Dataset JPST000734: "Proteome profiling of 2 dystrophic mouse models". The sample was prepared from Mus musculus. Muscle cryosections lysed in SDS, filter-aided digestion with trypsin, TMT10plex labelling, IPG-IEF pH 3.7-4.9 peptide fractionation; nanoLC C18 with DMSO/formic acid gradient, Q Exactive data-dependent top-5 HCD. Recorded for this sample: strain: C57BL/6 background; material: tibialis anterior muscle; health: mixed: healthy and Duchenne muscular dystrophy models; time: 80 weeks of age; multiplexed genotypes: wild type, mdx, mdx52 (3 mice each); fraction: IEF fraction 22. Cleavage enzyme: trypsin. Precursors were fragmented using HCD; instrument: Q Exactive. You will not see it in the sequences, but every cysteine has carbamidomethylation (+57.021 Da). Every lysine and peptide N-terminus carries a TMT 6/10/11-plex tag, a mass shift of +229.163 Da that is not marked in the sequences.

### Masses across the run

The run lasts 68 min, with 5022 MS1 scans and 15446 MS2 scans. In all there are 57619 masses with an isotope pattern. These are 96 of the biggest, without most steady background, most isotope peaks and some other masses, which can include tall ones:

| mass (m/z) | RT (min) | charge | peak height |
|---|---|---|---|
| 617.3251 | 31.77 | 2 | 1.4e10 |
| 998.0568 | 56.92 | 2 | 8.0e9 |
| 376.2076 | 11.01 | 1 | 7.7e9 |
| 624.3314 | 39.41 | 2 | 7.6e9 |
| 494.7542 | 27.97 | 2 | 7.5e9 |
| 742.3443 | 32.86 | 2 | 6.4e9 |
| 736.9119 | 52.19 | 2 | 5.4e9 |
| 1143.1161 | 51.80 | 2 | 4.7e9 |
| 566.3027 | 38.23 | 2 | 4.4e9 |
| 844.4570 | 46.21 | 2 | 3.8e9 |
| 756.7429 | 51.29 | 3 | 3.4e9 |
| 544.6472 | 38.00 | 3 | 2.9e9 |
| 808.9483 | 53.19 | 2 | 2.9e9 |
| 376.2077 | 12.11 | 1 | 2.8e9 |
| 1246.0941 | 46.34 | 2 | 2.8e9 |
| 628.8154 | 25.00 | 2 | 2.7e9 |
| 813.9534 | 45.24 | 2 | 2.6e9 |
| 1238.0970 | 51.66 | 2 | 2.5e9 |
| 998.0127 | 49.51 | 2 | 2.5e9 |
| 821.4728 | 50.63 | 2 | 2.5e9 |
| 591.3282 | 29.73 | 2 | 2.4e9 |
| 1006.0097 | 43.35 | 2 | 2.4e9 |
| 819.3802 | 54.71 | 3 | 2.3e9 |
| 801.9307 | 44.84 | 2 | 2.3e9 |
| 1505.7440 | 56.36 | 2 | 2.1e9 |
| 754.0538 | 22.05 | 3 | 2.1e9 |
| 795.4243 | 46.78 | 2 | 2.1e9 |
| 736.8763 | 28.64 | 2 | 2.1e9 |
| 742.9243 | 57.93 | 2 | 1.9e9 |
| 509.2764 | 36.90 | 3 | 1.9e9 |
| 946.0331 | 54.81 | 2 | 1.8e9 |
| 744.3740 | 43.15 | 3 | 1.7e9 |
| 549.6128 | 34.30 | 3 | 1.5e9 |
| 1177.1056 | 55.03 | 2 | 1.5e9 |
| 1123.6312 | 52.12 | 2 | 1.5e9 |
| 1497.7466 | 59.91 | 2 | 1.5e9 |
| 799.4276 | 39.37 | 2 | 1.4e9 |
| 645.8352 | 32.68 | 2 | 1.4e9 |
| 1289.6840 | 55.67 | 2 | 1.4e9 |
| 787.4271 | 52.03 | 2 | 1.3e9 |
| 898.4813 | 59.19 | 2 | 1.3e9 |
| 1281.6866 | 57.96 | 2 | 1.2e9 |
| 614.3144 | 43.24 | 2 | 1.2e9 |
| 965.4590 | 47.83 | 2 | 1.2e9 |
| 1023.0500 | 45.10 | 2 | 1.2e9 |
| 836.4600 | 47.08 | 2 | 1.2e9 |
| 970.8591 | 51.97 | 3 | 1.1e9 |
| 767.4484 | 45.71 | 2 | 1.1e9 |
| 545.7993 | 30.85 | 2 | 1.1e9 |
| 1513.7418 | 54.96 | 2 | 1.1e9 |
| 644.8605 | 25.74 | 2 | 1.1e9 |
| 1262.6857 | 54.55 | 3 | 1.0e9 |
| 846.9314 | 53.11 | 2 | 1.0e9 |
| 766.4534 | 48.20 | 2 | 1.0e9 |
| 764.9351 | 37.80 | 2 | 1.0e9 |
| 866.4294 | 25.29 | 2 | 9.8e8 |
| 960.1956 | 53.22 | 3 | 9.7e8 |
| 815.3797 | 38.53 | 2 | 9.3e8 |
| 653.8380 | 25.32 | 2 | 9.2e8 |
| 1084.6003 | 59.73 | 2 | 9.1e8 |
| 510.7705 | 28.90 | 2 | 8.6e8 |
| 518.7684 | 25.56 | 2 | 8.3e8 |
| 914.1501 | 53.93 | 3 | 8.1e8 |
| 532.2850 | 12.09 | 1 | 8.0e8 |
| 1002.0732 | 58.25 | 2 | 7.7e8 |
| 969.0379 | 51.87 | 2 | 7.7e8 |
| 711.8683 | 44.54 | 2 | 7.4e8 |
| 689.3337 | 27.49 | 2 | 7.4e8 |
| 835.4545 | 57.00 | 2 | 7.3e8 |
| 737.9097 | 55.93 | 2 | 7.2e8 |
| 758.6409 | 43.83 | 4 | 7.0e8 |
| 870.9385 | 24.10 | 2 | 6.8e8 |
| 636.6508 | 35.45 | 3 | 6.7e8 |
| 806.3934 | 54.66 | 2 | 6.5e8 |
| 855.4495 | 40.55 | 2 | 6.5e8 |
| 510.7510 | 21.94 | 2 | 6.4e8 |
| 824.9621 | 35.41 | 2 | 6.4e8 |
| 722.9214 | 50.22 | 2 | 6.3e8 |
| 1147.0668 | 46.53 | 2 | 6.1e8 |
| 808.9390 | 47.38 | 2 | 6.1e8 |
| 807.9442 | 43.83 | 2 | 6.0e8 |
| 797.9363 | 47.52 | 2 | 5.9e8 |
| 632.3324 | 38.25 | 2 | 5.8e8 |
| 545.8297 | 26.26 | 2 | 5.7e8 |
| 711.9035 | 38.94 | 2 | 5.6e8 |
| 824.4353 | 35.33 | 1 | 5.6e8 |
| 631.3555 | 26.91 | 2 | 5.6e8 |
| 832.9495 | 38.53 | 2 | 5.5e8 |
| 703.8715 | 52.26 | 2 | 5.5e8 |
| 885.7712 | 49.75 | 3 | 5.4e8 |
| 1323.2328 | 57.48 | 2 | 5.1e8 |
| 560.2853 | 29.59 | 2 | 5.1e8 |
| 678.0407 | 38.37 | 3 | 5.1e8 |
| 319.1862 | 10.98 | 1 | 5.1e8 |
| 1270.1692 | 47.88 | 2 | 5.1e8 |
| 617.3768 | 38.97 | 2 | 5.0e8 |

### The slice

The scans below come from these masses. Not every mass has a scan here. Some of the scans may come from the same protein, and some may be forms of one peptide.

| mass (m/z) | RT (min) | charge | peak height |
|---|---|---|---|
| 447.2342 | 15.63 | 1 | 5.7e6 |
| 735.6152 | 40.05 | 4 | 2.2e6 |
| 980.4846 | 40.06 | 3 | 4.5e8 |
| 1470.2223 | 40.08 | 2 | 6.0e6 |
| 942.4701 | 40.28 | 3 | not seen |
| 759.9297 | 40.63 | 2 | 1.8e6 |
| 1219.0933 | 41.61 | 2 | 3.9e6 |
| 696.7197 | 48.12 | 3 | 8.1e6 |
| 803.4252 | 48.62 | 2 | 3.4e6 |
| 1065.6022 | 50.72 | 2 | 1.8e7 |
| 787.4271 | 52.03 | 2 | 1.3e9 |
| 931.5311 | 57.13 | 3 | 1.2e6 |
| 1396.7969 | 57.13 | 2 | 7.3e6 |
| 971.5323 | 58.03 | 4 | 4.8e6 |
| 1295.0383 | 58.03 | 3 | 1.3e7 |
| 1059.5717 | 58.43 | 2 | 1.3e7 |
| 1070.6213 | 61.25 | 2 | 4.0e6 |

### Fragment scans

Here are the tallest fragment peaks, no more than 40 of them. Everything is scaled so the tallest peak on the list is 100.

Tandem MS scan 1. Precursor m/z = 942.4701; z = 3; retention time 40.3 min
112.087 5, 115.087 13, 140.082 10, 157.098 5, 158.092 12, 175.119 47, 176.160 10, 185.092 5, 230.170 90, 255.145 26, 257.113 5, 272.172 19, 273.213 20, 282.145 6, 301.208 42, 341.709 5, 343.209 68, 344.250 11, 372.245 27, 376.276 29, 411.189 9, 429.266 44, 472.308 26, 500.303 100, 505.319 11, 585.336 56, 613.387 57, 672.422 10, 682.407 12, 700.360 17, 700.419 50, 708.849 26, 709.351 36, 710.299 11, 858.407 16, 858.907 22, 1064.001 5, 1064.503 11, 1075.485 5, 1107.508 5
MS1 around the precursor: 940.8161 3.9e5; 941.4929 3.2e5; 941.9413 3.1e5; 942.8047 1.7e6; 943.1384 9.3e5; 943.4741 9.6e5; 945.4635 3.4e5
Identified fragments: 112.087 = imm R-NH3, 157.098 = internal-SP-CO, 158.092 = y1-NH3, 175.119 = y1, 185.092 = internal-SP, 230.170 = whole tag, 255.145 = y2-NH3, 272.172 = y2, 273.213 = a1, 282.145 = internal-SPP, 301.208 = b1, 343.209 = y3, 344.250 = a2, 372.245 = b2, 411.189 = internal-PPSE, 429.266 = b3, 472.308 = a4, 500.303 = b4, 585.336 = y5, 613.387 = b5, 672.422 = a6, 682.407 = b6-H2O, 700.360 = y6, 700.419 = b6, 708.849 = y12++, 709.351 = y12++ M+1, 858.407 = y15++, 858.907 = y15++ M+1
Matches:
* AAGAISPPSEPSDAITCRDDLEAPR - 0.99
From: Titin (Ttn, A2ASS6)

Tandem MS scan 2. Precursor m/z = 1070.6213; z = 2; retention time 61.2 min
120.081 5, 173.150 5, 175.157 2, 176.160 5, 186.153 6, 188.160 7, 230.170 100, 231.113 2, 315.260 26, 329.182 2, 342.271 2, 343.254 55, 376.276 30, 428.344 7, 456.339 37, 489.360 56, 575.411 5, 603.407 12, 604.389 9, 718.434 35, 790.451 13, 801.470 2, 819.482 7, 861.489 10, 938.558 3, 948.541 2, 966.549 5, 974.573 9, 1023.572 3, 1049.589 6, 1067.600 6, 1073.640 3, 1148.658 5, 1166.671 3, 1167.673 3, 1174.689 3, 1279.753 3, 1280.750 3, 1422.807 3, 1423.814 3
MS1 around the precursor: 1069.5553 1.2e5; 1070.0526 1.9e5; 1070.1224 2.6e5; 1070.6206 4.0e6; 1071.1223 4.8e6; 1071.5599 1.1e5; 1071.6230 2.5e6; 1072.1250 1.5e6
Identified fragments: 120.081 = imm F, 230.170 = whole tag, 315.260 = a1, 343.254 = b1, 376.276 = y1, 428.344 = a2, 456.339 = b2, 489.360 = y2, 575.411 = a3, 603.407 = b3, 604.389 = y3, 718.434 = b4, 790.451 = y5, 801.470 = b5-H2O, 819.482 = b5, 861.489 = y6, 938.558 = a6, 948.541 = b6-H2O, 966.549 = b6, 974.573 = y7, 1049.589 = b7-H2O, 1067.600 = b7, 1073.640 = y8, 1148.658 = b8-H2O, 1166.671 = b8, 1167.673 = b8 M+1, 1174.689 = y9, 1279.753 = b9, 1280.750 = b9 M+1, 1422.807 = y11, 1423.814 = y11 M+1
Matches:
* LLFN[Deamidated]TFTVLAGEDLK - 0.99
From: Titin (Ttn, A2ASS6)

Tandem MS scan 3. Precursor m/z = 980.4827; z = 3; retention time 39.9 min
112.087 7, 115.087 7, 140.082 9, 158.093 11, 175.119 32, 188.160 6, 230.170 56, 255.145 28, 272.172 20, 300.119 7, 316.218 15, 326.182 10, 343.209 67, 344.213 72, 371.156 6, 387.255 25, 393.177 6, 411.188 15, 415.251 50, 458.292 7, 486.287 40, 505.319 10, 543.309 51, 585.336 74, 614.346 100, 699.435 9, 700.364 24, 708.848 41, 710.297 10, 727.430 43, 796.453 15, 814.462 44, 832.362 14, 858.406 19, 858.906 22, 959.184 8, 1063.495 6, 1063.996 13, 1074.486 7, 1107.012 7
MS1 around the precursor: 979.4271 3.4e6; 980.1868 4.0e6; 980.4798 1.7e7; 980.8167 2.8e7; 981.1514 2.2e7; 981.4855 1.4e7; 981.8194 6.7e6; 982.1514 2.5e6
Compared with scan 1, this peptide measures about 114.04 Da heavier. Shared peaks include that scan's y1, y2, y3, y5, y6, y12++ and y15++. Moved by the same mass: scan 1's b1 to 415.251 (b2 here), b2 to 486.287 (b3 here), b3 to 543.309 (b4 here), b4 to 614.346 (b5 here), b5 to 727.430 (b6 here).
Identified fragments: 112.087 = imm R-NH3, 158.093 = y1-NH3, 175.119 = y1, 230.170 = whole tag, 255.145 = y2-NH3, 272.172 = y2, 300.119 = internal-PSD, 316.218 = a1, 326.182 = y3-NH3, 343.209 = y3, 344.213 = b1, 371.156 = internal-PSDA, 387.255 = a2, 411.188 = internal-PPSE, 415.251 = b2, 458.292 = a3, 486.287 = b3, 543.309 = b4, 585.336 = y5, 614.346 = b5, 699.435 = a6, 700.364 = y6, 708.848 = y12++, 727.430 = b6, 796.453 = b7-H2O, 814.462 = b7, 858.406 = y15++, 858.906 = y15++ M+1, 1063.495 = y19++, 1063.996 = y19++ M+1, 1107.012 = y20++
Matches:
* NAAGAISPPSEPSDAITCRDDLEAPR - 0.99
From: Titin (Ttn, A2ASS6)

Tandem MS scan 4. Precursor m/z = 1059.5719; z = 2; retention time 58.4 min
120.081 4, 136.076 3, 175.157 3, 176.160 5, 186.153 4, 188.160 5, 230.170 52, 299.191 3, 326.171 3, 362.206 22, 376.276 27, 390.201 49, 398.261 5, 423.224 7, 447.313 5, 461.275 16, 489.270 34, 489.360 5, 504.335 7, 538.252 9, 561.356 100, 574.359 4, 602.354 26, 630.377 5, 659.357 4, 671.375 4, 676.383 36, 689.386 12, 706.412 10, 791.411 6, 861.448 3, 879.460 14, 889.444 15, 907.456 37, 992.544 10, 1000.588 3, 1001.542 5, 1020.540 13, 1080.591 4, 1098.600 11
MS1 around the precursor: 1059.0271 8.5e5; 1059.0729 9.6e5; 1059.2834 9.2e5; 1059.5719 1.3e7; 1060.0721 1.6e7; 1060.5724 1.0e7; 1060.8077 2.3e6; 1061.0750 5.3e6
Identified fragments: 230.170 = whole tag, 326.171 = internal-PLD, 362.206 = a1, 376.276 = y1, 390.201 = b1, 423.224 = internal-PPLD, 447.313 = y2, 461.275 = a2, 489.270 = b2, 504.335 = y3, 538.252 = internal-PPLDD, 561.356 = y4, 574.359 = a3, 602.354 = b3, 659.357 = y5-NH3, 671.375 = b4-H2O, 676.383 = y5, 689.386 = b4, 791.411 = y6, 879.460 = a5, 889.444 = b5-H2O, 907.456 = b5, 992.544 = a6, 1001.542 = y8, 1020.540 = b6, 1080.591 = y9-H2O, 1098.600 = y9
Matches:
* CVLSW[Dioxidation]LPPLDDGGAK - 0.90
From: Titin (Ttn, A2ASS6)

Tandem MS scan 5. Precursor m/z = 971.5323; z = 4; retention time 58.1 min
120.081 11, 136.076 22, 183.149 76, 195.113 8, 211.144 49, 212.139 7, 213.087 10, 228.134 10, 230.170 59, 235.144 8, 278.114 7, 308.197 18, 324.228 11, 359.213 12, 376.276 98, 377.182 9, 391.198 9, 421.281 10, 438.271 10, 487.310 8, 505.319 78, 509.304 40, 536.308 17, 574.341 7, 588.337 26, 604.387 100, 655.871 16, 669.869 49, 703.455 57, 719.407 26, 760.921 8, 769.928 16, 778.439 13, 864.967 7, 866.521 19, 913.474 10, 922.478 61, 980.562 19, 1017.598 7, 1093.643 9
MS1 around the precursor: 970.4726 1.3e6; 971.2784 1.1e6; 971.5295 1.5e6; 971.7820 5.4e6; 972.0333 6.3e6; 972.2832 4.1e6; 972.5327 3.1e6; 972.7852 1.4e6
Identified fragments: 136.076 = imm Y, 183.149 = internal-PI-CO, 195.113 = internal-PP, 211.144 = internal-PI, 213.087 = internal-DP, 228.134 = internal-IN, 230.170 = whole tag, 278.114 = internal-NY, 308.197 = internal-PPI, 324.228 = internal-PII, 359.213 = b1, 376.276 = y1, 377.182 = internal-NYV, 391.198 = internal-VTW[Trp->Kynurenin], 421.281 = internal-PPII, 438.271 = internal-PIIN, 487.310 = y2-H2O, 505.319 = y2, 509.304 = b5++, 536.308 = internal-PPIID, 588.337 = b7++, 604.387 = y3, 669.869 = b8++, 703.455 = y4, 719.407 = b9++, 760.921 = b10-H2O++, 769.928 = b10++, 864.967 = b11++, 866.521 = y5, 913.474 = b12-H2O++, 922.478 = b12++, 980.562 = y6, 1017.598 = b5, 1093.643 = y7
Matches:
* EVSKDSAYVTW[Trp->Kynurenin]DPPIIDGGSPIINYVVEK - 0.90
From: Titin (Ttn, A2ASS6)

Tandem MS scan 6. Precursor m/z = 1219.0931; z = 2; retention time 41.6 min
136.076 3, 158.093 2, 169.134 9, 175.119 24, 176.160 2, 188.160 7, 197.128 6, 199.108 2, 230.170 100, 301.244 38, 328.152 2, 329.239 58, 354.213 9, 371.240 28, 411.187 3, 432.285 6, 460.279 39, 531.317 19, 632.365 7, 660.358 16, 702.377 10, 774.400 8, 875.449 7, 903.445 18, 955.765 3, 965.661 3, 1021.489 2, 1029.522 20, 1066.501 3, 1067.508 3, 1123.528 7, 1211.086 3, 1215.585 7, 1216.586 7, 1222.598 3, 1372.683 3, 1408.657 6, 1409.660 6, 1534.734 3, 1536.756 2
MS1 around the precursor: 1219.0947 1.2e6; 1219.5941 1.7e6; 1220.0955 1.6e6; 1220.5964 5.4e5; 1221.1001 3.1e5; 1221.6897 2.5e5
Identified fragments: 136.076 = imm Y, 158.093 = y1-NH3, 169.134 = internal-PV-CO, 175.119 = y1, 197.128 = internal-PV, 199.108 = internal-PT, 230.170 = whole tag, 301.244 = a1, 328.152 = internal-EPT, 329.239 = b1, 354.213 = y3-NH3, 371.240 = y3, 432.285 = a2, 460.279 = b2, 531.317 = b3, 632.365 = a4, 660.358 = b4, 702.377 = y6, 774.400 = b5, 875.449 = a6, 903.445 = b6, 1029.522 = y9, 1066.501 = b7, 1067.508 = b7 M+1, 1123.528 = b8, 1215.585 = y11, 1216.586 = y11 M+1, 1222.598 = b9, 1408.657 = b11, 1409.660 = b11 M+1, 1534.734 = y14
Matches:
* VMAENEYGVGEPTETTEPVR - 0.99
From: Titin (Ttn, A2ASS6)

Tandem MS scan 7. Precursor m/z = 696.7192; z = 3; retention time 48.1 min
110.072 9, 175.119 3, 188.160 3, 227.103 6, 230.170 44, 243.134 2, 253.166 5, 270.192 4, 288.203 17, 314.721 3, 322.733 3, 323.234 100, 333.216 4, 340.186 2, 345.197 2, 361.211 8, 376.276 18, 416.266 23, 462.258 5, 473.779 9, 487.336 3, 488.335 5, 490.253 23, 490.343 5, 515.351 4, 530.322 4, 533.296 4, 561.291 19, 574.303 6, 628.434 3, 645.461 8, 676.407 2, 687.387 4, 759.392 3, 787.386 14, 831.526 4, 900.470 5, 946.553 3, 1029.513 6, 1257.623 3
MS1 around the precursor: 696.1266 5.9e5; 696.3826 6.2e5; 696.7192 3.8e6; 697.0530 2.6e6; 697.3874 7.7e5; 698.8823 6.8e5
Identified fragments: 227.103 = internal-PE, 230.170 = whole tag, 243.134 = internal-EI, 270.192 = internal-LR, 314.721 = y3-NH3++, 323.234 = y3++, 333.216 = a1, 340.186 = internal-PEI, 361.211 = b1, 376.276 = y1, 416.266 = y5++, 462.258 = a2, 473.779 = y6++, 490.253 = b2, 515.351 = y2-NH3, 530.322 = y7++, 533.296 = a3, 561.291 = b3, 628.434 = y3-NH3, 645.461 = y3, 759.392 = a5, 787.386 = b5, 831.526 = y5, 900.470 = b6, 946.553 = y6, 1029.513 = b7, 1257.623 = b9
Matches:
* MEAPEIELDADLRK - 0.99
From: Titin (Ttn, A2ASS6)

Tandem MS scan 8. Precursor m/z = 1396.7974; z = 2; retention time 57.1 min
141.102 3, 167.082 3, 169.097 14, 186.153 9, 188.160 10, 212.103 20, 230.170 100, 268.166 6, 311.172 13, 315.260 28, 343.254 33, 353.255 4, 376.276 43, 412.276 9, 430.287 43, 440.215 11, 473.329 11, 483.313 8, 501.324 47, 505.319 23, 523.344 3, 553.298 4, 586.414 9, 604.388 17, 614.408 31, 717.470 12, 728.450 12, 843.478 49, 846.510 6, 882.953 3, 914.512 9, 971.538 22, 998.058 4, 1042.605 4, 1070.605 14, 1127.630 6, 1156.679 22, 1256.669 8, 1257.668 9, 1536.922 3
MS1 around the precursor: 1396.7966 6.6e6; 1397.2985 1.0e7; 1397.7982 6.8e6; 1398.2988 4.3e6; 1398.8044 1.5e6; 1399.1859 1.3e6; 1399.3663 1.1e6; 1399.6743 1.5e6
Identified fragments: 141.102 = internal-PA-CO, 169.097 = internal-PA, 212.103 = internal-PN, 230.170 = whole tag, 268.166 = internal-PAV, 311.172 = internal-PNV, 315.260 = a1, 343.254 = b1, 376.276 = y1, 412.276 = b2-H2O, 430.287 = b2, 440.215 = internal-PNVE, 473.329 = a3, 483.313 = b3-H2O, 501.324 = b3, 505.319 = y2, 553.298 = internal-PNVEI, 586.414 = a4, 604.388 = y3, 614.408 = b4, 717.470 = y4, 728.450 = b5, 843.478 = b6, 846.510 = y5, 914.512 = b7, 971.538 = b8, 1042.605 = y7-NH3, 1070.605 = b9, 1127.630 = b10, 1156.679 = y8, 1256.669 = b11, 1257.668 = b11 M+1, 1536.922 = y12
Matches:
* ISAINDAGVGEPAVIPNVEIVEK - 0.99
From: Titin (Ttn, A2ASS6)

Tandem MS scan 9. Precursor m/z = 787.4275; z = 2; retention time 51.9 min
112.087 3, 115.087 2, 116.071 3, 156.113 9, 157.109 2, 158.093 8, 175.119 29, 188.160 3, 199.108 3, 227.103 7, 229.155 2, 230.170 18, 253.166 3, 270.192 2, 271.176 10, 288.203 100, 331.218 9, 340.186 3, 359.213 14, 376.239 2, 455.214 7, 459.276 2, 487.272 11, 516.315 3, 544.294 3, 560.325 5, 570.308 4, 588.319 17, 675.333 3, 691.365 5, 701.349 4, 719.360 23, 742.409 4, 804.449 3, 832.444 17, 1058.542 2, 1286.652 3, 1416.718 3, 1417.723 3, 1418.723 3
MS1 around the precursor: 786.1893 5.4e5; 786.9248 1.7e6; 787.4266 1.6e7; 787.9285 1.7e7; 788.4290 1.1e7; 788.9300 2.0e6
Identified fragments: 112.087 = imm R-NH3, 157.109 = y1-H2O, 158.093 = y1-NH3, 175.119 = y1, 199.108 = internal-PE-CO, 227.103 = internal-PE, 230.170 = whole tag, 270.192 = y2-H2O, 271.176 = y2-NH3, 288.203 = y2, 331.218 = a1, 340.186 = internal-LPE, 359.213 = b1, 455.214 = internal-PELD, 459.276 = a2, 487.272 = b2, 516.315 = y4, 544.294 = y9++, 560.325 = a3, 570.308 = b3-H2O, 588.319 = b3, 691.365 = a4, 701.349 = b4-H2O, 719.360 = b4, 742.409 = y6, 804.449 = a5, 832.444 = b5, 1058.542 = b7, 1286.652 = b9
Matches:
* EQTMLPELDLR - 0.99
From: Titin (Ttn, A2ASS6)

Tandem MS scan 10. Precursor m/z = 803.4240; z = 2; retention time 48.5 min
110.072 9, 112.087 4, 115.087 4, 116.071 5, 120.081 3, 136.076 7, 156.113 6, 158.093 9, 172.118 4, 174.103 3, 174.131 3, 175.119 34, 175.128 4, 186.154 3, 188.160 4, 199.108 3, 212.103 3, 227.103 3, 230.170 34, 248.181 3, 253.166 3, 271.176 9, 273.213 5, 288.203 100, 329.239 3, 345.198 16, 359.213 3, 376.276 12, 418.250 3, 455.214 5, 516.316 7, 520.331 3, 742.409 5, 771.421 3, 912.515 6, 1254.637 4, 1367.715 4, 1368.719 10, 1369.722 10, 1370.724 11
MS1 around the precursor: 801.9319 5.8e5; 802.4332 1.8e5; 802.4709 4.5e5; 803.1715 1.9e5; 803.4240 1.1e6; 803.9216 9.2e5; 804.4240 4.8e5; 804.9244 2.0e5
Against scan 9, this peptide measures about 31.99 Da heavier. Shared peaks include that scan's b1, y1, y2, y4 and y6.
Identified fragments: 112.087 = imm R-NH3, 158.093 = y1-NH3, 175.119 = y1, 199.108 = internal-PE-CO, 227.103 = internal-PE, 230.170 = whole tag, 271.176 = y2-NH3, 288.203 = y2, 359.213 = b1, 455.214 = internal-PELD, 516.316 = y4, 742.409 = y6
Matches:
* EQTM[Dioxidation]LPELDLR - 0.90
From: Titin (Ttn, A2ASS6)

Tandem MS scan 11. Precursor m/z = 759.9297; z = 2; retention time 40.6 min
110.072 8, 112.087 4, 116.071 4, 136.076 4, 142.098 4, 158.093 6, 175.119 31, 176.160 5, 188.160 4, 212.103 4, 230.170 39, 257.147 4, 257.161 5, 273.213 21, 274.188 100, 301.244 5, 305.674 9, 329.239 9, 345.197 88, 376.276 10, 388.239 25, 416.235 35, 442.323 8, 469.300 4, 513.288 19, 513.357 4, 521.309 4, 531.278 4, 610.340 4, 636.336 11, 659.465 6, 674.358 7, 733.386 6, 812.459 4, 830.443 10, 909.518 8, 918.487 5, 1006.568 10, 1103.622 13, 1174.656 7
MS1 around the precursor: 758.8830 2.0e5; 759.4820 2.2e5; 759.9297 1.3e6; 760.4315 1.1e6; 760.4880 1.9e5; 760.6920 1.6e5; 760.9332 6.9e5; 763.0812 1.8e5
Identified fragments: 112.087 = imm R-NH3, 158.093 = y1-NH3, 175.119 = y1, 212.103 = internal-PN, 230.170 = whole tag, 257.161 = y2-NH3, 274.188 = y2, 345.197 = b1, 388.239 = a2, 416.235 = b2, 513.288 = b3, 521.309 = internal-PPNIV, 610.340 = b4, 636.336 = internal-PPNIVD, 812.459 = y7, 909.518 = y8, 918.487 = b7, 1006.568 = y9, 1103.622 = y10, 1174.656 = y11
Matches:
* DAPPPPNIVDVR - 0.99
From: Titin (Ttn, A2ASS6)

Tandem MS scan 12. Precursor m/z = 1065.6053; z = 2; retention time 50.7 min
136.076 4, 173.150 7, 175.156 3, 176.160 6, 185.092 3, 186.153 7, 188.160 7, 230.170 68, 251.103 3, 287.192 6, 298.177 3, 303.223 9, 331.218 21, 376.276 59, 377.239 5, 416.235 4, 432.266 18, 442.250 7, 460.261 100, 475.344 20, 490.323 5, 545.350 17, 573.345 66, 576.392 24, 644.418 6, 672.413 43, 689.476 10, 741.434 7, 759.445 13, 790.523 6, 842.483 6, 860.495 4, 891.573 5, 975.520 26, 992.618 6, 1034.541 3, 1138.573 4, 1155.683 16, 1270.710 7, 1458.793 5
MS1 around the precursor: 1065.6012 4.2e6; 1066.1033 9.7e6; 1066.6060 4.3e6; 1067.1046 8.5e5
Identified fragments: 136.076 = imm Y, 230.170 = whole tag, 303.223 = a1, 331.218 = b1, 376.276 = y1, 432.266 = a2, 442.250 = b2-H2O, 460.261 = b2, 475.344 = y2, 545.350 = a3, 573.345 = b3, 576.392 = y3, 644.418 = a4, 672.413 = b4, 689.476 = y4, 741.434 = b5-H2O, 759.445 = b5, 790.523 = y5, 842.483 = b6-H2O, 860.495 = b6, 891.573 = y6, 975.520 = b7, 992.618 = y7, 1138.573 = b8, 1155.683 = y8, 1270.710 = y9, 1458.793 = y11
Matches:
* TEIVSTDYTTTLTVK - 0.99
From: Titin (Ttn, A2ASS6)

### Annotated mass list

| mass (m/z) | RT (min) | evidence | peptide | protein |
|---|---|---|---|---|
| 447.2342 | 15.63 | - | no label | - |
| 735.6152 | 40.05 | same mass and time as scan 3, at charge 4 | NAAGAISPPSEPSDAITCRDDLEAPR | Ttn |
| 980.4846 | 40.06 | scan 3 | NAAGAISPPSEPSDAITCRDDLEAPR | Ttn |
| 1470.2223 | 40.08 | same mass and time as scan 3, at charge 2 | NAAGAISPPSEPSDAITCRDDLEAPR | Ttn |
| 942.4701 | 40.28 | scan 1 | AAGAISPPSEPSDAITCRDDLEAPR | Ttn |
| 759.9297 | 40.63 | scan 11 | DAPPPPNIVDVR | Ttn |
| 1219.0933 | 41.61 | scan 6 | VMAENEYGVGEPTETTEPVR | Ttn |
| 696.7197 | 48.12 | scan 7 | MEAPEIELDADLRK | Ttn |
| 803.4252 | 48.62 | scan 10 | EQTM[Dioxidation]LPELDLR | Ttn |
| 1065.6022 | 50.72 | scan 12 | TEIVSTDYTTTLTVK | Ttn |
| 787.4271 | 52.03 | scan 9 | EQTMLPELDLR | Ttn |
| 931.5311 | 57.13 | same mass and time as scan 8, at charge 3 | ISAINDAGVGEPAVIPNVEIVEK | Ttn |
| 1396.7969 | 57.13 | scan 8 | ISAINDAGVGEPAVIPNVEIVEK | Ttn |
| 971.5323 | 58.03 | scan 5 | EVSKDSAYVTW[Trp->Kynurenin]DPPIIDGGSPIINYVVEK | Ttn |
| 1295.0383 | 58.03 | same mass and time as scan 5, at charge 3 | EVSKDSAYVTW[Trp->Kynurenin]DPPIIDGGSPIINYVVEK | Ttn |
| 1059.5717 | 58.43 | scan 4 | CVLSW[Dioxidation]LPPLDDGGAK | Ttn |
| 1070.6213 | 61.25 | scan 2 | LLFN[Deamidated]TFTVLAGEDLK | Ttn |

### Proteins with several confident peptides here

- Scans 1, 2, 3, 4, 5, 6, 7, 8, 9, 10, 11 and 12: 11 peptides of Titin (Ttn, A2ASS6). These scans cover residues 21586-21614, 21966-21977, 22537-22559, 22730-22749, 22847-22857, 23224-23249, 23361-23375, 23941-23955, 26891-26904 and 27625-27639 of its 35213 residues.